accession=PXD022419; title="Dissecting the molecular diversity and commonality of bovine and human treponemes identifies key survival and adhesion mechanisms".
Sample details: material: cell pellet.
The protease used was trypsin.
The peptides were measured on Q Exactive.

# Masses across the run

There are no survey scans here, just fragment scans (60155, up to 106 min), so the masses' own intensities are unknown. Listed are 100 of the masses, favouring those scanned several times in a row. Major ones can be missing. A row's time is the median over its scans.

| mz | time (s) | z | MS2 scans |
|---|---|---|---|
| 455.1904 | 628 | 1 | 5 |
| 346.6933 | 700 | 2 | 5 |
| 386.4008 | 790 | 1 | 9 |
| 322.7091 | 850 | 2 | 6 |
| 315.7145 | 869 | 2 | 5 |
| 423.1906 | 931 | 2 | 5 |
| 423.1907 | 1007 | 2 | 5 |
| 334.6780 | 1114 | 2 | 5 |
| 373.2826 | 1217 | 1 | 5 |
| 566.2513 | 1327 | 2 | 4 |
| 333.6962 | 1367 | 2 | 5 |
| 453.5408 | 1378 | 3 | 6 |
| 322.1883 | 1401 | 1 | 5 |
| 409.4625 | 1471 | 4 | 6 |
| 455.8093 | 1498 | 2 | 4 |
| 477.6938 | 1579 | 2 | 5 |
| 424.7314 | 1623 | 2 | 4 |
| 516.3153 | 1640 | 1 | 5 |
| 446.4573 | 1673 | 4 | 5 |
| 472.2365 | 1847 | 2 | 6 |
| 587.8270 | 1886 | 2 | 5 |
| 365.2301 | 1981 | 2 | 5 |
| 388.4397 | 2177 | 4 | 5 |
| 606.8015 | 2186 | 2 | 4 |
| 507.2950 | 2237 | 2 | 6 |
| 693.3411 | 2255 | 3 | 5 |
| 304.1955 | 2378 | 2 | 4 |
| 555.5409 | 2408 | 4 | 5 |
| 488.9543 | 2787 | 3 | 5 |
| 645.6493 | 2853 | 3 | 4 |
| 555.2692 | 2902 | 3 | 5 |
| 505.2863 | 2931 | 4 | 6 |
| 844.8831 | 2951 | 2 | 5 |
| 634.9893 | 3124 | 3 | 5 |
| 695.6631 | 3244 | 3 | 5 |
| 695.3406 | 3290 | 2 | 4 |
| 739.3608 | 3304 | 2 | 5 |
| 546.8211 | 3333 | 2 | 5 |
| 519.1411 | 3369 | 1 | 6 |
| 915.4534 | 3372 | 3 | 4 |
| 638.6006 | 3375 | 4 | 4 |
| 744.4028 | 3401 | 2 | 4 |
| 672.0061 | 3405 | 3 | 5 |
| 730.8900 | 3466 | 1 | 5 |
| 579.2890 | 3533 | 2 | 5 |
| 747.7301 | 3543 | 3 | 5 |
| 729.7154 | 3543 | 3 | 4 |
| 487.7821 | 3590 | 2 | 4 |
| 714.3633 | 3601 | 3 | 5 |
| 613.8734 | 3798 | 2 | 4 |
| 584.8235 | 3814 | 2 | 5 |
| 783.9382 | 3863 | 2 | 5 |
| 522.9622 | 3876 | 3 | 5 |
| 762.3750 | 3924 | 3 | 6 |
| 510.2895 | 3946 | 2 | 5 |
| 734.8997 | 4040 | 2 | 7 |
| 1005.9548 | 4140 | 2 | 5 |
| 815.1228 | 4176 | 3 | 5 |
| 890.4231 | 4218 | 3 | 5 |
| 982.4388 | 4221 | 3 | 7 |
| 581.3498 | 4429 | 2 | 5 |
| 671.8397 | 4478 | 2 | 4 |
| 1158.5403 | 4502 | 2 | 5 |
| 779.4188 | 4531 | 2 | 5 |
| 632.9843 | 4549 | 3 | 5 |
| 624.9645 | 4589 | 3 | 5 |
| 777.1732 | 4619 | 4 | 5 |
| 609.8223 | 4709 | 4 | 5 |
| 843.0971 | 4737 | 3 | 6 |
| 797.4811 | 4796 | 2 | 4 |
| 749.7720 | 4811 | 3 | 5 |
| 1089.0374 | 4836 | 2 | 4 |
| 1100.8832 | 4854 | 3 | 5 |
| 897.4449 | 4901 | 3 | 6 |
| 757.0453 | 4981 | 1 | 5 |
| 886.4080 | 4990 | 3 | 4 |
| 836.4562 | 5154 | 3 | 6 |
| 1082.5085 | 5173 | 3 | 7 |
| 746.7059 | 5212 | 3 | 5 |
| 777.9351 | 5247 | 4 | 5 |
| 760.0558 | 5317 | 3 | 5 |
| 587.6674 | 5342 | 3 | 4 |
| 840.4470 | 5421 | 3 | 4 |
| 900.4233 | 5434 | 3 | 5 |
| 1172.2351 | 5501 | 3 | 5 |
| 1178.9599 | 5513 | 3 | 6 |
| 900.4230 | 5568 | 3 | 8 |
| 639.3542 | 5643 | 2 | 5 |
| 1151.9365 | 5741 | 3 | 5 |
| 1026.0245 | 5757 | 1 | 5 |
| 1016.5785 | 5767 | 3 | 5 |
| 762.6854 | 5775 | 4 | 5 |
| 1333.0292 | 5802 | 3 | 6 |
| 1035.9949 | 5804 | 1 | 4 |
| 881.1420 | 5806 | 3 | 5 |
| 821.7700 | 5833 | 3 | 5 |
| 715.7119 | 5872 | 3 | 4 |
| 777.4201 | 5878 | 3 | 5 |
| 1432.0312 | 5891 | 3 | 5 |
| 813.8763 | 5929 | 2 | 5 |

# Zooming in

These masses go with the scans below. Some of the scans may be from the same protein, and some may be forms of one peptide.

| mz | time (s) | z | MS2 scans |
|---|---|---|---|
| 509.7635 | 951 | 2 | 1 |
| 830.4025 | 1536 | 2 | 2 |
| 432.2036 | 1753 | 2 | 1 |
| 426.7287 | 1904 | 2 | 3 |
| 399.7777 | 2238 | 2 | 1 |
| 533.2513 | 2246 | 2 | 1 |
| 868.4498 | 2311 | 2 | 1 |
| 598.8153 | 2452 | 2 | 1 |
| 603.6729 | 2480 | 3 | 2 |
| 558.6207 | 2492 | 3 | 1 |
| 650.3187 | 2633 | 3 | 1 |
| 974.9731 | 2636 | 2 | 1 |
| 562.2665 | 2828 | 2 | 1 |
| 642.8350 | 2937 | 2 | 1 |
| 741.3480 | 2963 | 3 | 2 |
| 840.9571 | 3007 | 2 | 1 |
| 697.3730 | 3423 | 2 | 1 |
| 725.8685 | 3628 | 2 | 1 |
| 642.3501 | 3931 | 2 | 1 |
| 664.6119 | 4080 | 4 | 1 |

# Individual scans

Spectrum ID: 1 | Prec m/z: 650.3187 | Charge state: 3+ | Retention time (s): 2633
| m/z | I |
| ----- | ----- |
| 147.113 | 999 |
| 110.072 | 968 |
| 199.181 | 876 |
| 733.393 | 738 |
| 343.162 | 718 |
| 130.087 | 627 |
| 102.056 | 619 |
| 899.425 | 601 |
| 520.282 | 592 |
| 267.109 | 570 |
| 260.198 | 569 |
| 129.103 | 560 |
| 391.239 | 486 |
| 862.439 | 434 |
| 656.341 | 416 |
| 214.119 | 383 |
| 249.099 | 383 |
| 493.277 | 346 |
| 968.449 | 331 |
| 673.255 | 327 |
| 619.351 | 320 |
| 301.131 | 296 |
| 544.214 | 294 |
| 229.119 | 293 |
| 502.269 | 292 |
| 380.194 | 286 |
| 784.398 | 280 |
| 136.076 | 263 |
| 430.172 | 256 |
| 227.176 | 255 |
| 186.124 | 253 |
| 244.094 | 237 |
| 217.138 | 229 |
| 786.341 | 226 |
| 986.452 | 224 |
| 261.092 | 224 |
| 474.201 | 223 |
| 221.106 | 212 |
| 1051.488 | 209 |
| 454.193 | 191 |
Assignments:
147.113 → y1
260.198 → y2
391.239 → y3
520.282 → y4
619.351 → y5
733.393 → y6
862.439 → y7
227.176 → b2
493.277 → b4
656.341 → b5
784.398 → b7
899.425 → b8
986.452 → b9
129.103 → y1-H2O
130.087 → y1-NH3
502.269 → y4-H2O
968.449 → b9-H2O
199.181 → a2
186.124 → internal NV-CO
214.119 → internal NV
229.119 → internal VE
244.094 → internal EN
249.099 → internal EH-H2O
261.092 → internal EM
267.109 → internal EH
301.131 → internal HY
343.162 → internal ENV
380.194 → internal LEH
430.172 → internal EHY
474.201 → internal NVEM
102.056 → imm(E)
110.072 → imm(H)
136.076 → imm(Y)
Potential peptides:
1. LLEHYGADSTENVEMIK, probability 99%
From: Membrane protein insertase YidC (yidC, A0A0B7GU02, Treponema phagedenis)

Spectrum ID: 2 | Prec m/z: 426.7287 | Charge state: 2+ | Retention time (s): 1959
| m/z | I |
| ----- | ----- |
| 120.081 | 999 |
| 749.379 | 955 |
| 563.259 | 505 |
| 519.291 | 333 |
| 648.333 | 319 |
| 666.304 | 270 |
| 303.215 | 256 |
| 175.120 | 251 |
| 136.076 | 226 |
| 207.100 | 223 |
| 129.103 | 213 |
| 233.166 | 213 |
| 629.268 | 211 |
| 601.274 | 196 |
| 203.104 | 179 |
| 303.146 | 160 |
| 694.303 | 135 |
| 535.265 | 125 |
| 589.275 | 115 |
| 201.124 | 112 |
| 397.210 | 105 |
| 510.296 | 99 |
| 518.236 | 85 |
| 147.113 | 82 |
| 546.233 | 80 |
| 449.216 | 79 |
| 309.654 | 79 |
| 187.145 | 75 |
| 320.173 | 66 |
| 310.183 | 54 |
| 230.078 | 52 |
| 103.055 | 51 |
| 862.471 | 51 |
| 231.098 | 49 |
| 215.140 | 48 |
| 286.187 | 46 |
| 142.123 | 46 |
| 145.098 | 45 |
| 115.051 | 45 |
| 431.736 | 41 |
Assignments:
147.113 → y1
310.183 → y2
397.210 → y3
510.296 → y4
115.051 → b2
230.078 → b3
129.103 → y1-H2O
136.076 → imm(Y)
Potential peptides:
1. GGDIISYK, probability 90%
From: Membrane protein insertase YidC (yidC, A0A0B7GU02, Treponema phagedenis)
Likely interfering peptide: YRENMFITESEKR (4+), giving y1 175.120, y2 303.215, b2 320.173, b3 449.216, y4 519.291, b4 563.259, y5 648.333, b5 694.303, y6 749.379, y7 862.471

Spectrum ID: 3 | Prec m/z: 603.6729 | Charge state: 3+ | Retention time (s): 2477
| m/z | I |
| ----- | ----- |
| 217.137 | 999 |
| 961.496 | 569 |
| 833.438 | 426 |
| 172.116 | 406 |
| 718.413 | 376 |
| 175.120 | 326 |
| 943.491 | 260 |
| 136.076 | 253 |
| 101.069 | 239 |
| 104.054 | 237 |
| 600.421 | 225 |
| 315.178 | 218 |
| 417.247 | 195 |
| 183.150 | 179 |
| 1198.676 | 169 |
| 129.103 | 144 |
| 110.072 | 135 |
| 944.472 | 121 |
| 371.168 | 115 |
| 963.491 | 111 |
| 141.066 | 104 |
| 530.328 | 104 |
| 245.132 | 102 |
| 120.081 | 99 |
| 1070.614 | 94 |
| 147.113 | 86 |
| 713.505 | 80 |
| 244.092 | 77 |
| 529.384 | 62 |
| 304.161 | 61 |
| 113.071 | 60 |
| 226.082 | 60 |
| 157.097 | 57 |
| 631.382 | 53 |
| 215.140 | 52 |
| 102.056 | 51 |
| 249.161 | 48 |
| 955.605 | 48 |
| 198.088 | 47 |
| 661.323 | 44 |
Assignments:
147.113 → y1
529.384 → y4
600.421 → y5
713.505 → y6
955.605 → y8
129.103 → y1-H2O
Potential peptides:
1. NAQSPIQDNQIALIRK, probability 90%
From: Membrane protein insertase YidC (yidC, A0A0B7GU02, Treponema phagedenis)
Likely interfering peptide: MIQDSTILER (2+), giving y1 175.120, b2 245.132, y2 304.161, y3 417.247, y4 530.328, y5 631.382, y6 718.413, y7 833.438, y8 961.496

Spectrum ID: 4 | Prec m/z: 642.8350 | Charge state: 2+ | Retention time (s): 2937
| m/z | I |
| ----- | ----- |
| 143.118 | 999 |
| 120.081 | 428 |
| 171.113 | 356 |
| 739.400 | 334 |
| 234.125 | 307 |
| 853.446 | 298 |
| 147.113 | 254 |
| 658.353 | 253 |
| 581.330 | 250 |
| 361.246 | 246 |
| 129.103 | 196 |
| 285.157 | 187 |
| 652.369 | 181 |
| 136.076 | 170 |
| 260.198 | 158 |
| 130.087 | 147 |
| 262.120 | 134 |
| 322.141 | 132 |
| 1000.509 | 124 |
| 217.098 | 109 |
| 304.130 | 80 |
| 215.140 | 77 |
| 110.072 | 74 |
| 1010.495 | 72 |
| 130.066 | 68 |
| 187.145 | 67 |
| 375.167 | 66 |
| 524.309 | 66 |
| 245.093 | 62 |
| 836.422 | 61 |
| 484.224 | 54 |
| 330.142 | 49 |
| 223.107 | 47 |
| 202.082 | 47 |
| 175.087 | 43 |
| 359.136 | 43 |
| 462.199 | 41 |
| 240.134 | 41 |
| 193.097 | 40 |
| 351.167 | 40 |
Assignments:
147.113 → y1
260.198 → y2
361.246 → y3
524.309 → y4
581.330 → y5
652.369 → y6
739.400 → y7
853.446 → y8
1000.509 → y9
171.113 → b2
285.157 → b3
129.103 → y1-H2O
130.087 → y1-NH3
836.422 → y8-NH3
143.118 → a2
187.145 → internal TL-CO
202.082 → internal NS
215.140 → internal TL
234.125 → internal NF-CO
262.120 → internal NF
304.130 → internal GYT-H2O
322.141 → internal GYT
330.142 → internal NSAG
120.081 → imm(F)
136.076 → imm(Y)
Potential peptides:
1. GLNFNSAGYTLK, probability 99%
From: Membrane protein insertase YidC (yidC, A0A0B7GU02, Treponema phagedenis)

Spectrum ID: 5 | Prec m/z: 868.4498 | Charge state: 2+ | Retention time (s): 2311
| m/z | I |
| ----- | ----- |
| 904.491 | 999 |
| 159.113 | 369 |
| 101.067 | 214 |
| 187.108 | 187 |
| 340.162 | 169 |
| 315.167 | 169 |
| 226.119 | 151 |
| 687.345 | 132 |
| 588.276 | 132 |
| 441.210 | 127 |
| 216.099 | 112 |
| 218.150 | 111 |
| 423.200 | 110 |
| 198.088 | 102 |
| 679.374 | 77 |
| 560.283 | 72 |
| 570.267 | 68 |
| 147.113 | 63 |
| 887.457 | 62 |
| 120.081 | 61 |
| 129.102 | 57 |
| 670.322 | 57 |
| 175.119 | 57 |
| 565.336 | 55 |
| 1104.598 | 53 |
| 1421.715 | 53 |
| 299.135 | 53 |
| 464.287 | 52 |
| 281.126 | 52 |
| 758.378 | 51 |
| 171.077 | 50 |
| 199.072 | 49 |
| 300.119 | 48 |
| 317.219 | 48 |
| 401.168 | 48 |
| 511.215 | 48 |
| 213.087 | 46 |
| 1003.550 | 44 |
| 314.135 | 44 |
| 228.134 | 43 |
Assignments:
147.113 → y1
218.150 → y2
317.219 → y3
464.287 → y4
565.336 → y5
679.374 → y6
904.491 → y8
1003.550 → y9
1104.598 → y10
1421.715 → y13
187.108 → b2
315.167 → b3
129.102 → y1-H2O
887.457 → y8-NH3
159.113 → a2
198.088 → internal QS-H2O
216.099 → internal QS
226.119 → internal PQ
228.134 → internal VQ
340.162 → internal PQN
441.210 → internal PQNT
588.276 → internal PQNTF
687.345 → internal PQNTFV
120.081 → imm(F)
Potential peptides:
1. SVQSTETVPQNTFVAK, probability 99%
From: Membrane protein insertase YidC (yidC, A0A0B7GU02, Treponema phagedenis)

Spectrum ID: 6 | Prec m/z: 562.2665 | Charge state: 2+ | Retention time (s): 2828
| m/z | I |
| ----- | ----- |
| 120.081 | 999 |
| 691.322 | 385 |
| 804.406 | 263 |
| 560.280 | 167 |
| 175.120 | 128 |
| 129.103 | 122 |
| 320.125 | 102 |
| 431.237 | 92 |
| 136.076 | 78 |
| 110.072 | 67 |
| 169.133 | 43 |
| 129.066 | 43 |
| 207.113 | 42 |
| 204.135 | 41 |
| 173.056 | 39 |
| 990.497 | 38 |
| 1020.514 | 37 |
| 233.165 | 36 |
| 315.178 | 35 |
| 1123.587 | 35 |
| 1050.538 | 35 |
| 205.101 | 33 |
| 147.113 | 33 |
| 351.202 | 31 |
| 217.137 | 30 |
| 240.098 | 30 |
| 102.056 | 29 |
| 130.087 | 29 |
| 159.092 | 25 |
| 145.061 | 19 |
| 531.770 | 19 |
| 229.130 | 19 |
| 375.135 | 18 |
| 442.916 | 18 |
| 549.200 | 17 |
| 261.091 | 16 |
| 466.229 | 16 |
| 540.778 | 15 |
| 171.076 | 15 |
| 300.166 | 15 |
Assignments:
175.120 → y1
431.237 → y4
560.280 → y5
691.322 → y6
804.406 → y7
173.056 → b2
320.125 → b3
229.130 → y2-NH3
300.166 → y3-NH3
145.061 → a2
261.091 → internal ME
375.135 → internal MEN
102.056 → imm(E)
120.081 → imm(F)
Potential peptides:
1. DGFLMENAAR, probability 99%
From: Bifunctional NAD(P)H-hydrate repair enzyme (nnrD, A0AAE6M6G0, Treponema phagedenis)

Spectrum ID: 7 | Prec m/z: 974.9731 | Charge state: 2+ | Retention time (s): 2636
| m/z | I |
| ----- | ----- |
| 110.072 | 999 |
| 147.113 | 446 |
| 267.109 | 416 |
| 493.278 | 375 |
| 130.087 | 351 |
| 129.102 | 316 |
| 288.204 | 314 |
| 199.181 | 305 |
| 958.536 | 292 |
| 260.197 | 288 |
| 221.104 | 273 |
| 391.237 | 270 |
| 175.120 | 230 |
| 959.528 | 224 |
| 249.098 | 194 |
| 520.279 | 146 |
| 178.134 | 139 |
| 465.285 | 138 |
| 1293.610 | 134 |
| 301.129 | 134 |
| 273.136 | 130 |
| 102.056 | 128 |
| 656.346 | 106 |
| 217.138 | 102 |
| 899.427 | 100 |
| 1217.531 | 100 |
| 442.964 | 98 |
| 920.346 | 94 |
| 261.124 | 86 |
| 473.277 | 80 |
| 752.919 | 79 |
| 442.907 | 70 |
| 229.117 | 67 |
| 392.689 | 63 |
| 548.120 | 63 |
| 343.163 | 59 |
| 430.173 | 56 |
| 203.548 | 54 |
Same neutral mass as scan 1, in a different charge state and at about the same time. The peaks in common include that scan's b4, b5, b8, y1, y2, y3 and y4.
Assignments:
147.113 → y1
260.197 → y2
391.237 → y3
520.279 → y4
1293.610 → y12
493.278 → b4
656.346 → b5
899.427 → b8
129.102 → y1-H2O
130.087 → y1-NH3
199.181 → a2
465.285 → a4
229.117 → internal VE
249.098 → internal EH-H2O
267.109 → internal EH
273.136 → internal HY-CO
301.129 → internal HY
343.163 → internal ENV
430.173 → internal EHY
102.056 → imm(E)
110.072 → imm(H)
Potential peptides:
1. LLEHYGADSTENVEMIK, probability 90%
From: Membrane protein insertase YidC (yidC, A0A0B7GU02, Treponema phagedenis)

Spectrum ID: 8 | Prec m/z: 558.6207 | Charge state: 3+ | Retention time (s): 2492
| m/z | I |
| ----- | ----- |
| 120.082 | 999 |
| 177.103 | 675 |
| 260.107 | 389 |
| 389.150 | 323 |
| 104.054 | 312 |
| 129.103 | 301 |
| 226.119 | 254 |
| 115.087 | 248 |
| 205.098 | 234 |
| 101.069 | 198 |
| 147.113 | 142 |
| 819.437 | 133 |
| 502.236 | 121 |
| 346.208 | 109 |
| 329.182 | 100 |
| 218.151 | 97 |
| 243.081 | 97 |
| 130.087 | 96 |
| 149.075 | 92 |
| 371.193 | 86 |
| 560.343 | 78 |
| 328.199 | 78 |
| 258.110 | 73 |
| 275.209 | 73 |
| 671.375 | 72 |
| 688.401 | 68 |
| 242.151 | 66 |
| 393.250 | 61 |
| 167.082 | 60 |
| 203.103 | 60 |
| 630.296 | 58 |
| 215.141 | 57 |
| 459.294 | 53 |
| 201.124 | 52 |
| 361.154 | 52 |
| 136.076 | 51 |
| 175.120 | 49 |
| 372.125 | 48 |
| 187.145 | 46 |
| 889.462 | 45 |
Assignments:
147.113 → y1
218.151 → y2
346.208 → y3
459.294 → y4
560.343 → y5
688.401 → y6
819.437 → y7
260.107 → b2
389.150 → b3
502.236 → b4
630.296 → b5
129.103 → y1-H2O
130.087 → y1-NH3
201.124 → y2-NH3
328.199 → y3-H2O
329.182 → y3-NH3
671.375 → y6-NH3
243.081 → b2-NH3
372.125 → b3-NH3
361.154 → a3
371.193 → internal QEL
104.054 → imm(M)
Potential peptides:
1. MQELQPQMQTIQAK, probability 99%
From: Membrane protein insertase YidC (yidC, A0A0B7GU02, Treponema phagedenis)

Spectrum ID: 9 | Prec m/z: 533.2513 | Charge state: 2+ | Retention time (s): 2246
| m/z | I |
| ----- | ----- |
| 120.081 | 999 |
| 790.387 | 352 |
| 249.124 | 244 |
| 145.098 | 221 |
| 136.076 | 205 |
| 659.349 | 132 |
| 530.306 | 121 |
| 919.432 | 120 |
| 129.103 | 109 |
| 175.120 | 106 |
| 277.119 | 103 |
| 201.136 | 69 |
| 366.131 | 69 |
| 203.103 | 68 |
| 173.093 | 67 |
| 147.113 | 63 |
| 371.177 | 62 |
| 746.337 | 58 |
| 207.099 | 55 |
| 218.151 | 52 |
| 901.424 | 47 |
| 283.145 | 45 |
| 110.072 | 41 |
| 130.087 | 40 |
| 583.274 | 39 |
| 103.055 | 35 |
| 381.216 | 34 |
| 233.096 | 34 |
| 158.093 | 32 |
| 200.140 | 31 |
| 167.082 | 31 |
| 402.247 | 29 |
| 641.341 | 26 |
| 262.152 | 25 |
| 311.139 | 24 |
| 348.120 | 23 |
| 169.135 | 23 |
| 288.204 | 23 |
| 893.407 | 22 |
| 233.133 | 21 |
Assignments:
147.113 → y1
218.151 → y2
381.216 → y3
583.274 → y5
746.337 → y6
893.407 → y7
173.093 → b2
129.103 → y1-H2O
130.087 → y1-NH3
200.140 → y2-H2O
145.098 → a2
283.145 → internal FY-CO
311.139 → internal FY
348.120 → internal YSD-H2O
366.131 → internal YSD
120.081 → imm(F)
136.076 → imm(Y)
Potential peptides:
1. TAFYSDYAK, probability 99%
From: Bifunctional NAD(P)H-hydrate repair enzyme (nnrD, A0AAE6M6G0, Treponema phagedenis)
Likely interfering peptide: FEMEQNLR (2+), giving y1 175.120, b2 277.119, y2 288.204, y3 402.247, y4 530.306, y5 659.349, y6 790.387, y7 919.432

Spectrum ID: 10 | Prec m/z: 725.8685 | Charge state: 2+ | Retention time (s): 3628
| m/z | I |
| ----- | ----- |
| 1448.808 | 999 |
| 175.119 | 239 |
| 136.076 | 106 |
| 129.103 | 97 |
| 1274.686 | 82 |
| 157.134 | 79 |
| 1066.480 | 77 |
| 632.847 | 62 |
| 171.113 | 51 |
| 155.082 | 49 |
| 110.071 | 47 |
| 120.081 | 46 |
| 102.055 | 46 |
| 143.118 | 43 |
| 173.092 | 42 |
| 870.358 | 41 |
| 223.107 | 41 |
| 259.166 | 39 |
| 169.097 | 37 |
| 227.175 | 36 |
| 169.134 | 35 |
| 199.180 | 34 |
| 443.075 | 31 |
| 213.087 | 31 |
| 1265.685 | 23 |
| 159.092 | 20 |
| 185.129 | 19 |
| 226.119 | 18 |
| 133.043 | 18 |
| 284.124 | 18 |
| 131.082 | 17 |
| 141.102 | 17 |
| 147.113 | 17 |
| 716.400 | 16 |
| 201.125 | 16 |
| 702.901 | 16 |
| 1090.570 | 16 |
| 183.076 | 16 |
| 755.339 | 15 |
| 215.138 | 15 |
Assignments:
175.119 → y1
755.339 → y5
870.358 → y6
1066.480 → y8
171.113 → b2
143.118 → a2
120.081 → imm(F)
133.043 → imm(C(cam))
Potential peptides:
1. AVITPVDC(cam)IFC(cam)R, probability 65%
From: DNA mismatch repair protein MutS (mutS, A0A0B7GVD8, Treponema phagedenis), if the peptide is right

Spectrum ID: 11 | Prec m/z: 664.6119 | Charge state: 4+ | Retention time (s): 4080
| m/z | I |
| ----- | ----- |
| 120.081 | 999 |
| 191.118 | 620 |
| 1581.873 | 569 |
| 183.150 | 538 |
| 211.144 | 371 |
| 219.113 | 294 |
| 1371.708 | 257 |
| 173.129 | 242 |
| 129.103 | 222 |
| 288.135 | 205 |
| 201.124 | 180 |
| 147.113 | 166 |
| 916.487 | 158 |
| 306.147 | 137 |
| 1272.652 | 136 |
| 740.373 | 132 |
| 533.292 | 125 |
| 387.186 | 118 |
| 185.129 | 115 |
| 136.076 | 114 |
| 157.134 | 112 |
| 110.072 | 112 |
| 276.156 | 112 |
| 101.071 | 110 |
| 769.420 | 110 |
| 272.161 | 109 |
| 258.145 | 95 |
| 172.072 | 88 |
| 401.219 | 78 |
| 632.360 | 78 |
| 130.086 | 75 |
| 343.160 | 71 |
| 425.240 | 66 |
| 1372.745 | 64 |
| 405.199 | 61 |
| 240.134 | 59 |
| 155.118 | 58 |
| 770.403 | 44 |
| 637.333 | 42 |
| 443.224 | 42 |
Assignments:
147.113 → y1
276.156 → y2
405.199 → y3
533.292 → y4
632.360 → y5
769.420 → y6
916.487 → y7
1272.652 → y10
1371.708 → y11
1581.873 → y13
219.113 → b2
306.147 → b3
129.103 → y1-H2O
130.086 → y1-NH3
258.145 → y2-H2O
387.186 → y3-H2O
288.135 → b3-H2O
401.219 → b4-H2O
191.118 → a2
157.134 → internal IA-CO
172.072 → internal GN
173.129 → internal SI-CO
183.150 → internal PI-CO
185.129 → internal IA
201.124 → internal SI
211.144 → internal PI
272.161 → internal SIA
343.160 → internal VDQ
425.240 → internal PIVD
101.071 → imm(Q)
110.072 → imm(H)
120.081 → imm(F)
Potential peptides:
1. AFSIALGNQTAPIVDQLFHVKEEK, probability 99%
From: Membrane protein insertase YidC (yidC, A0A0B7GU02, Treponema phagedenis)

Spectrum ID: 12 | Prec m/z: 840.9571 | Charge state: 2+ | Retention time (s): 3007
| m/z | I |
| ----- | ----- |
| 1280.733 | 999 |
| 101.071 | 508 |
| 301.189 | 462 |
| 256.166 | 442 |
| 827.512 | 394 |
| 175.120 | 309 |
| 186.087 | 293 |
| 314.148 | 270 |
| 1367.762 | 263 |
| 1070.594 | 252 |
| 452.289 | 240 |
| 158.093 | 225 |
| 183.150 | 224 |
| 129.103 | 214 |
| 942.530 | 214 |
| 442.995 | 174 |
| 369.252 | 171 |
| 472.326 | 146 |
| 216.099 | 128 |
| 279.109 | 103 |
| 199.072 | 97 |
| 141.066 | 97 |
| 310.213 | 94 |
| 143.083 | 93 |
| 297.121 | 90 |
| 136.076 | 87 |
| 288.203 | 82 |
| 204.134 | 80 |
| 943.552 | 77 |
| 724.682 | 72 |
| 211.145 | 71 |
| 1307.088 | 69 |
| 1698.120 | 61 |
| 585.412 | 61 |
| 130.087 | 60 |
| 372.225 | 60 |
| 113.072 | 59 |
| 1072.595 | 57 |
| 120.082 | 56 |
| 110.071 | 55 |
Against scan 3, the neutral mass is about 128.10 Da lighter. Moved by the same mass: scan 3's y5 to 472.326 (y4 here), y6 to 585.412 (y5 here), y8 to 827.512 (y7 here).
Assignments:
175.120 → y1
288.203 → y2
472.326 → y4
585.412 → y5
827.512 → y7
942.530 → y8
1070.594 → y9
1280.733 → y11
1367.762 → y12
186.087 → b2
314.148 → b3
297.121 → b3-NH3
158.093 → a2
183.150 → internal PI-CO
211.145 → internal PI
216.099 → internal QS
101.071 → imm(Q)
Potential peptides:
1. NAQSPIQDNQIALIR, probability 99%
From: Membrane protein insertase YidC (yidC, A0A0B7GU02, Treponema phagedenis)

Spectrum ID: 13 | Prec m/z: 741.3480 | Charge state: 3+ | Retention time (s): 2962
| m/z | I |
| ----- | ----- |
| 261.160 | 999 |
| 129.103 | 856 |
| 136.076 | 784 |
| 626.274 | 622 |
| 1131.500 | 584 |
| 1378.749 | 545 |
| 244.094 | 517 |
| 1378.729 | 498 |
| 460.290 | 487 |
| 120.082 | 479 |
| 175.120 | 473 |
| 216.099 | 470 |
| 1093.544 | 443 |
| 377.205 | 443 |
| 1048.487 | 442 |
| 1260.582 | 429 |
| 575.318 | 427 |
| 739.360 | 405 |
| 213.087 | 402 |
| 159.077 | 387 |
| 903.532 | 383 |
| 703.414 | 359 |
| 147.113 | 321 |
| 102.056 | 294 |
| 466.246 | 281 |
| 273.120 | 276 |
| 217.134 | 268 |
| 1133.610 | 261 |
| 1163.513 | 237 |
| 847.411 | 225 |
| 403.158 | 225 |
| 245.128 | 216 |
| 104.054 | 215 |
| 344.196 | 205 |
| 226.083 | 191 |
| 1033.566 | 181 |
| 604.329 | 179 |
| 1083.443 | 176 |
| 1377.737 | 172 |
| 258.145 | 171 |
Assignments:
147.113 → y1
377.205 → y3
604.329 → y5
847.411 → y7
1048.487 → y9
1163.513 → y10
1260.582 → y11
159.077 → b2
216.099 → b3
273.120 → b4
129.103 → y1-H2O
258.145 → y2-H2O
102.056 → imm(E)
120.082 → imm(F)
Potential peptides:
1. SAGGVEFLSNPDSNDQNLTEK, probability 99%
From: Membrane protein insertase YidC (yidC, A0A0B7GU02, Treponema phagedenis)
Likely interfering peptide: NENKNELPFTESLKDTIAR (3+), giving y1 175.120, b2 244.094, y4 460.290, y5 575.318, y6 703.414, y8 903.532, y12 1377.737

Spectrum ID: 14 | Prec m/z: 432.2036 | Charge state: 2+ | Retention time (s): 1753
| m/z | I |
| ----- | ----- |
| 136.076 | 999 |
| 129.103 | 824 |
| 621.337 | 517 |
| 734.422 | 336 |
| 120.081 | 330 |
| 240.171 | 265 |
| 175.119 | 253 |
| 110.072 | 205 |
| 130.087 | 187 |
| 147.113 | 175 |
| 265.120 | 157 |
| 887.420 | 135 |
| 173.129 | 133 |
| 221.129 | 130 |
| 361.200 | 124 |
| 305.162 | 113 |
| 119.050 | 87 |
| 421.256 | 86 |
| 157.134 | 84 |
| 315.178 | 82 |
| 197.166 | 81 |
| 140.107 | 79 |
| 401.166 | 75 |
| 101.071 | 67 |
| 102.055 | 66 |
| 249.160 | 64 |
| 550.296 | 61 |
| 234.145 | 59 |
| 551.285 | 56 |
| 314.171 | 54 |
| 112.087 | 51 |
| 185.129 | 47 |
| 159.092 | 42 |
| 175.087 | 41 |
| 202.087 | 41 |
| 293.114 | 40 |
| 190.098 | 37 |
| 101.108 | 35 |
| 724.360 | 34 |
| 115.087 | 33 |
Assignments:
147.113 → y1
234.145 → y2
129.103 → y1-H2O
130.087 → y1-NH3
551.285 → y5-CH4SO
221.129 → a2
101.108 → imm(K)
120.081 → imm(F)
Potential peptides:
1. TFM(ox)SFSK, probability 90%
From: Membrane protein insertase YidC (yidC, A0A0B7GU02, Treponema phagedenis)
Likely interfering peptide: KLAEVFR (2+), giving y1 175.119, y3 421.256, y4 550.296, y5 621.337, y6 734.422

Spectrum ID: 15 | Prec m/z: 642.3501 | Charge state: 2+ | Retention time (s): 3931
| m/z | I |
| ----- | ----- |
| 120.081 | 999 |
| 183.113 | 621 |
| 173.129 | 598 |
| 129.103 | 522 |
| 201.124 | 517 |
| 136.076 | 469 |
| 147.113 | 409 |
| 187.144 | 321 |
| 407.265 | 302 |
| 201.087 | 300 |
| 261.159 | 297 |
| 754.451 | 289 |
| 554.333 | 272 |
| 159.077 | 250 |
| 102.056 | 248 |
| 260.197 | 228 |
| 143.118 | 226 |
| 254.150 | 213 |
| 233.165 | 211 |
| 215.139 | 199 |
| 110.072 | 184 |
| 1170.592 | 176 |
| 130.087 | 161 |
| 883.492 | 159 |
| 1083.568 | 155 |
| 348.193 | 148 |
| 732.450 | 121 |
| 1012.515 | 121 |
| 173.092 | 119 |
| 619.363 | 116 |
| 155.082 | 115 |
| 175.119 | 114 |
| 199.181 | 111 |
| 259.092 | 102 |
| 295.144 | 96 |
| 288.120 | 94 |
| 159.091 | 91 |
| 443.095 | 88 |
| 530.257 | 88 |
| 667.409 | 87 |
Assignments:
147.113 → y1
260.197 → y2
407.265 → y3
554.333 → y4
667.409 → y5
754.451 → y6
883.492 → y7
1083.568 → y9
1170.592 → y10
201.124 → b2
129.103 → y1-H2O
130.087 → y1-NH3
183.113 → b2-H2O
254.150 → b3-H2O
173.129 → a2
159.077 → internal SA
173.092 → internal AE-CO
201.087 → internal AE
233.165 → internal LF-CO
259.092 → internal EE
261.159 → internal LF
288.120 → internal SAE
295.144 → internal FF
348.193 → internal SLF
102.056 → imm(E)
120.081 → imm(F)
Potential peptides:
1. ISAEESLFFLK, probability 99%
From: DNA mismatch repair protein MutS (mutS, A0A0B7GVD8, Treponema phagedenis)

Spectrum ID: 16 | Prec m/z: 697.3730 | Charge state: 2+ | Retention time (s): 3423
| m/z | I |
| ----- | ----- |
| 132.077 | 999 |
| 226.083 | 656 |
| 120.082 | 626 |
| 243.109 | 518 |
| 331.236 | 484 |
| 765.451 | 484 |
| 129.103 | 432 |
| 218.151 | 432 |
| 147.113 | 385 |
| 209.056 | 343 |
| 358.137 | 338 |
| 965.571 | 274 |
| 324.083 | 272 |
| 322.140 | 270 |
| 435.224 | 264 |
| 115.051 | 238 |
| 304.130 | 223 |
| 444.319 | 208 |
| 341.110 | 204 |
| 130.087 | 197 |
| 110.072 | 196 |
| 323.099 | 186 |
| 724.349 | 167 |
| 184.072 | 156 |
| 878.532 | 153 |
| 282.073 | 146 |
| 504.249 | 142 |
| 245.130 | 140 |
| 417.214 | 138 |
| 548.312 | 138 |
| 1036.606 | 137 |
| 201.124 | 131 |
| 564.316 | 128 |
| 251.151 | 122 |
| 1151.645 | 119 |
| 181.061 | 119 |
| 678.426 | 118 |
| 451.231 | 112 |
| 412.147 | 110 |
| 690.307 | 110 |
Assignments:
147.113 → y1
218.151 → y2
331.236 → y3
444.319 → y4
678.426 → y6
765.451 → y7
878.532 → y8
965.571 → y9
1036.606 → y10
1151.645 → y11
243.109 → b2
358.137 → b3
129.103 → y1-H2O
130.087 → y1-NH3
201.124 → y2-NH3
226.083 → b2-NH3
341.110 → b3-NH3
412.147 → b4-NH3
304.130 → internal SSF-H2O
322.140 → internal SSF
435.224 → internal ISSF
120.082 → imm(F)
Potential peptides:
1. NQDASISSFILAK, probability 99%
From: Membrane protein insertase YidC (yidC, A0A0B7GU02, Treponema phagedenis)

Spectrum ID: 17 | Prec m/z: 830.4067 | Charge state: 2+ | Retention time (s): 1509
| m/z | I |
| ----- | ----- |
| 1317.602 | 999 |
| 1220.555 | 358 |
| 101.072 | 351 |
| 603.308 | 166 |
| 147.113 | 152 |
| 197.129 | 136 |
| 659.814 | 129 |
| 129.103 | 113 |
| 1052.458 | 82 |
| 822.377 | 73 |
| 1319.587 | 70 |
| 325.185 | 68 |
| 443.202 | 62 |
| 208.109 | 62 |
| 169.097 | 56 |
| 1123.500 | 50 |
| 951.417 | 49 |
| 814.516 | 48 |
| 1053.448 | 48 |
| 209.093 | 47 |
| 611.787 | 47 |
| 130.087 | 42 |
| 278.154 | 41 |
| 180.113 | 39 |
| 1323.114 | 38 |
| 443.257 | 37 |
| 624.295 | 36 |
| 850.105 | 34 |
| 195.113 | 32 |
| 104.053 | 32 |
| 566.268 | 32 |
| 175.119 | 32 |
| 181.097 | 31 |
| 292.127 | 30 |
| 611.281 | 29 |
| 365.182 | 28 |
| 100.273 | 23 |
Assignments:
147.113 → y1
278.154 → y2
365.182 → y3
566.268 → y5
822.377 → y7
951.417 → y8
1052.458 → y9
1123.500 → y10
1220.555 → y11
1317.602 → y12
129.103 → y1-H2O
130.087 → y1-NH3
197.129 → b2-H2O
325.185 → b3-H2O
169.097 → internal PA
195.113 → internal PP
624.295 → internal PPATEQ
101.072 → imm(Q)
104.053 → imm(M)
Potential peptides:
1. ITQPPATEQQNSSMK, probability 99%
From: Membrane protein insertase YidC (yidC, A0A0B7GU02, Treponema phagedenis)

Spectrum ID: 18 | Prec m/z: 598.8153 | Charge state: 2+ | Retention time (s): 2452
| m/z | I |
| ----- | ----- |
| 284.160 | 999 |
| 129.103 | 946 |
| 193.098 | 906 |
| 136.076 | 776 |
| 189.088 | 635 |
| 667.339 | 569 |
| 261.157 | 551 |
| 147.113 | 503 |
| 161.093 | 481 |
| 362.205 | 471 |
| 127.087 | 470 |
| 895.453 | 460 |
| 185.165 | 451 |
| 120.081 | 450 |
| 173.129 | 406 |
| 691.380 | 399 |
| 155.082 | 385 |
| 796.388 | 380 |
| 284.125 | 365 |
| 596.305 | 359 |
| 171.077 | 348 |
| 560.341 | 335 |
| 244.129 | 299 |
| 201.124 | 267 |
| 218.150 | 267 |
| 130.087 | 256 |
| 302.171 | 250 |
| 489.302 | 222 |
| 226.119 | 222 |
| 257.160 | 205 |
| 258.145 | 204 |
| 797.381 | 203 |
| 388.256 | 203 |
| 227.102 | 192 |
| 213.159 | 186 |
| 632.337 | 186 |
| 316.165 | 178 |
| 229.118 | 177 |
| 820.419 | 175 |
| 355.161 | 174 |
Assignments:
147.113 → y1
261.157 → y2
362.205 → y3
596.305 → y5
667.339 → y6
796.388 → y7
895.453 → y8
189.088 → b2
302.171 → b3
129.103 → y1-H2O
130.087 → y1-NH3
244.129 → y2-NH3
171.077 → b2-H2O
284.160 → b3-H2O
161.093 → a2
173.129 → internal SL-CO
185.165 → internal LV-CO
201.124 → internal SL
213.159 → internal LV
229.118 → internal VE
120.081 → imm(F)
Potential peptides:
1. TSLVEASFTNK, probability 99%
From: Membrane protein insertase YidC (yidC, A0A0B7GU02, Treponema phagedenis)
Likely interfering peptide: GYGPEMATGLAK (2+), giving y2 218.150, y4 388.256, y5 489.302, y6 560.341, y7 691.380

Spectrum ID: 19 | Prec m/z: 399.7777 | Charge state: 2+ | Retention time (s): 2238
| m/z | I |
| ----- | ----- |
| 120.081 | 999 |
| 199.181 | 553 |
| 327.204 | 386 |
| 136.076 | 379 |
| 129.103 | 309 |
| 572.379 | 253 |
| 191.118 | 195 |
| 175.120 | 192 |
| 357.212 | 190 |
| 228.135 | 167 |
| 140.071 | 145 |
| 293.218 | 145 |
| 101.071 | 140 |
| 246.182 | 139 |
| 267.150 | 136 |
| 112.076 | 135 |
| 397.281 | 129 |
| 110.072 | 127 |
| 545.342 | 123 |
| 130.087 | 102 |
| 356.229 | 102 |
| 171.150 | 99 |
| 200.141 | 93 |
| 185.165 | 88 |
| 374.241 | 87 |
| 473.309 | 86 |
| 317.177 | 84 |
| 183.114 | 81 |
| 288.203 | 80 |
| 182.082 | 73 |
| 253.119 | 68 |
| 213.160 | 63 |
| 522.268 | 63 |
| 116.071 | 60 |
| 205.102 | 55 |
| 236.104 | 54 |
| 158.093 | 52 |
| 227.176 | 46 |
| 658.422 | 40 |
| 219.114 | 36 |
Assignments:
246.182 → y2
374.241 → y3
473.309 → y4
572.379 → y5
227.176 → b2
129.103 → y1-H2O
130.087 → y1-NH3
356.229 → y3-H2O
357.212 → y3-NH3
199.181 → a2
327.204 → internal VVQ
101.071 → imm(Q)
Potential peptides:
1. LIVVQVK, probability 80%
From: Bifunctional NAD(P)H-hydrate repair enzyme (nnrD, A0AAE6M6G0, Treponema phagedenis), if the peptide is right

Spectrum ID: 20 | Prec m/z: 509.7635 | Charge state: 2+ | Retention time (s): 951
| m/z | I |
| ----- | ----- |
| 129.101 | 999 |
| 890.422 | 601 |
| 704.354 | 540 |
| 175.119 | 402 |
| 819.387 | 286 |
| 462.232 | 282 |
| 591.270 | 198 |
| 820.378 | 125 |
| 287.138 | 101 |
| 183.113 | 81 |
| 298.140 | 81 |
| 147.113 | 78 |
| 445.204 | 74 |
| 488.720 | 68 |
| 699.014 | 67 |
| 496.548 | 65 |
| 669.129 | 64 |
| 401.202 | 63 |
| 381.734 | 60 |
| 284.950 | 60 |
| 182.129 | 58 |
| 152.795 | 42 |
Assignments:
175.119 → y1
462.232 → y4
591.270 → y5
704.354 → y6
819.387 → y7
890.422 → y8
287.138 → y2-NH3
445.204 → y4-NH3
182.129 → b2-H2O
183.113 → b2-NH3
298.140 → b3-NH3
401.202 → internal IESA
Potential peptides:
1. KADIESAER, probability 99%
From: Bifunctional NAD(P)H-hydrate repair enzyme (nnrD, A0AAE6M6G0, Treponema phagedenis)

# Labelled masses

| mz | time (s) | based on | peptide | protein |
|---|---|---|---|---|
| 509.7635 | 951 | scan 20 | KADIESAER | nnrD |
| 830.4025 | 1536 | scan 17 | ITQPPATEQQNSSMK | yidC |
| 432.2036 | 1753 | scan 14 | TFM(ox)SFSK | yidC |
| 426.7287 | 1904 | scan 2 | GGDIISYK | yidC |
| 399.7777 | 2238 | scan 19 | LIVVQVK (uncertain) | nnrD, if the peptide is right |
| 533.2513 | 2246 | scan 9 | TAFYSDYAK | nnrD |
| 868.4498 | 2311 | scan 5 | SVQSTETVPQNTFVAK | yidC |
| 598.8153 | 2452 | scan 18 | TSLVEASFTNK | yidC |
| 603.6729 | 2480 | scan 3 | NAQSPIQDNQIALIRK | yidC |
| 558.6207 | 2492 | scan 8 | MQELQPQMQTIQAK | yidC |
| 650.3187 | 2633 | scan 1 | LLEHYGADSTENVEMIK | yidC |
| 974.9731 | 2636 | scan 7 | LLEHYGADSTENVEMIK | yidC |
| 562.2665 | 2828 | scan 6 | DGFLMENAAR | nnrD |
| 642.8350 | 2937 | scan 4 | GLNFNSAGYTLK | yidC |
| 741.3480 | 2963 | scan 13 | SAGGVEFLSNPDSNDQNLTEK | yidC |
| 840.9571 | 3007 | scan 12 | NAQSPIQDNQIALIR | yidC |
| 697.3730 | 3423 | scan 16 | NQDASISSFILAK | yidC |
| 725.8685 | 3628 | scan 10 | AVITPVDC(cam)IFC(cam)R (uncertain) | mutS, if the peptide is right |
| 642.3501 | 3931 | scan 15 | ISAEESLFFLK | mutS |
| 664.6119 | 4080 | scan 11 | AFSIALGNQTAPIVDQLFHVKEEK | yidC |

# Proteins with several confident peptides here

- Scans 1, 2, 3, 4, 5, 7, 8, 11, 12, 13, 14, 16, 17 and 18: 13 peptides of Membrane protein insertase YidC (yidC, A0A0B7GU02, Treponema phagedenis). These scans cover residues 43-58, 65-85, 91-126, 134-157, 175-187, 212-223, 242-248, 302-317, 418-431 and 532-546 of its 609 residues.
- Scans 6, 9 and 20: 3 peptides of Bifunctional NAD(P)H-hydrate repair enzyme (nnrD, A0AAE6M6G0, Treponema phagedenis). These scans cover residues 10-18, 23-32 and 188-196 of its 496 residues. Scan 19 may belong here too.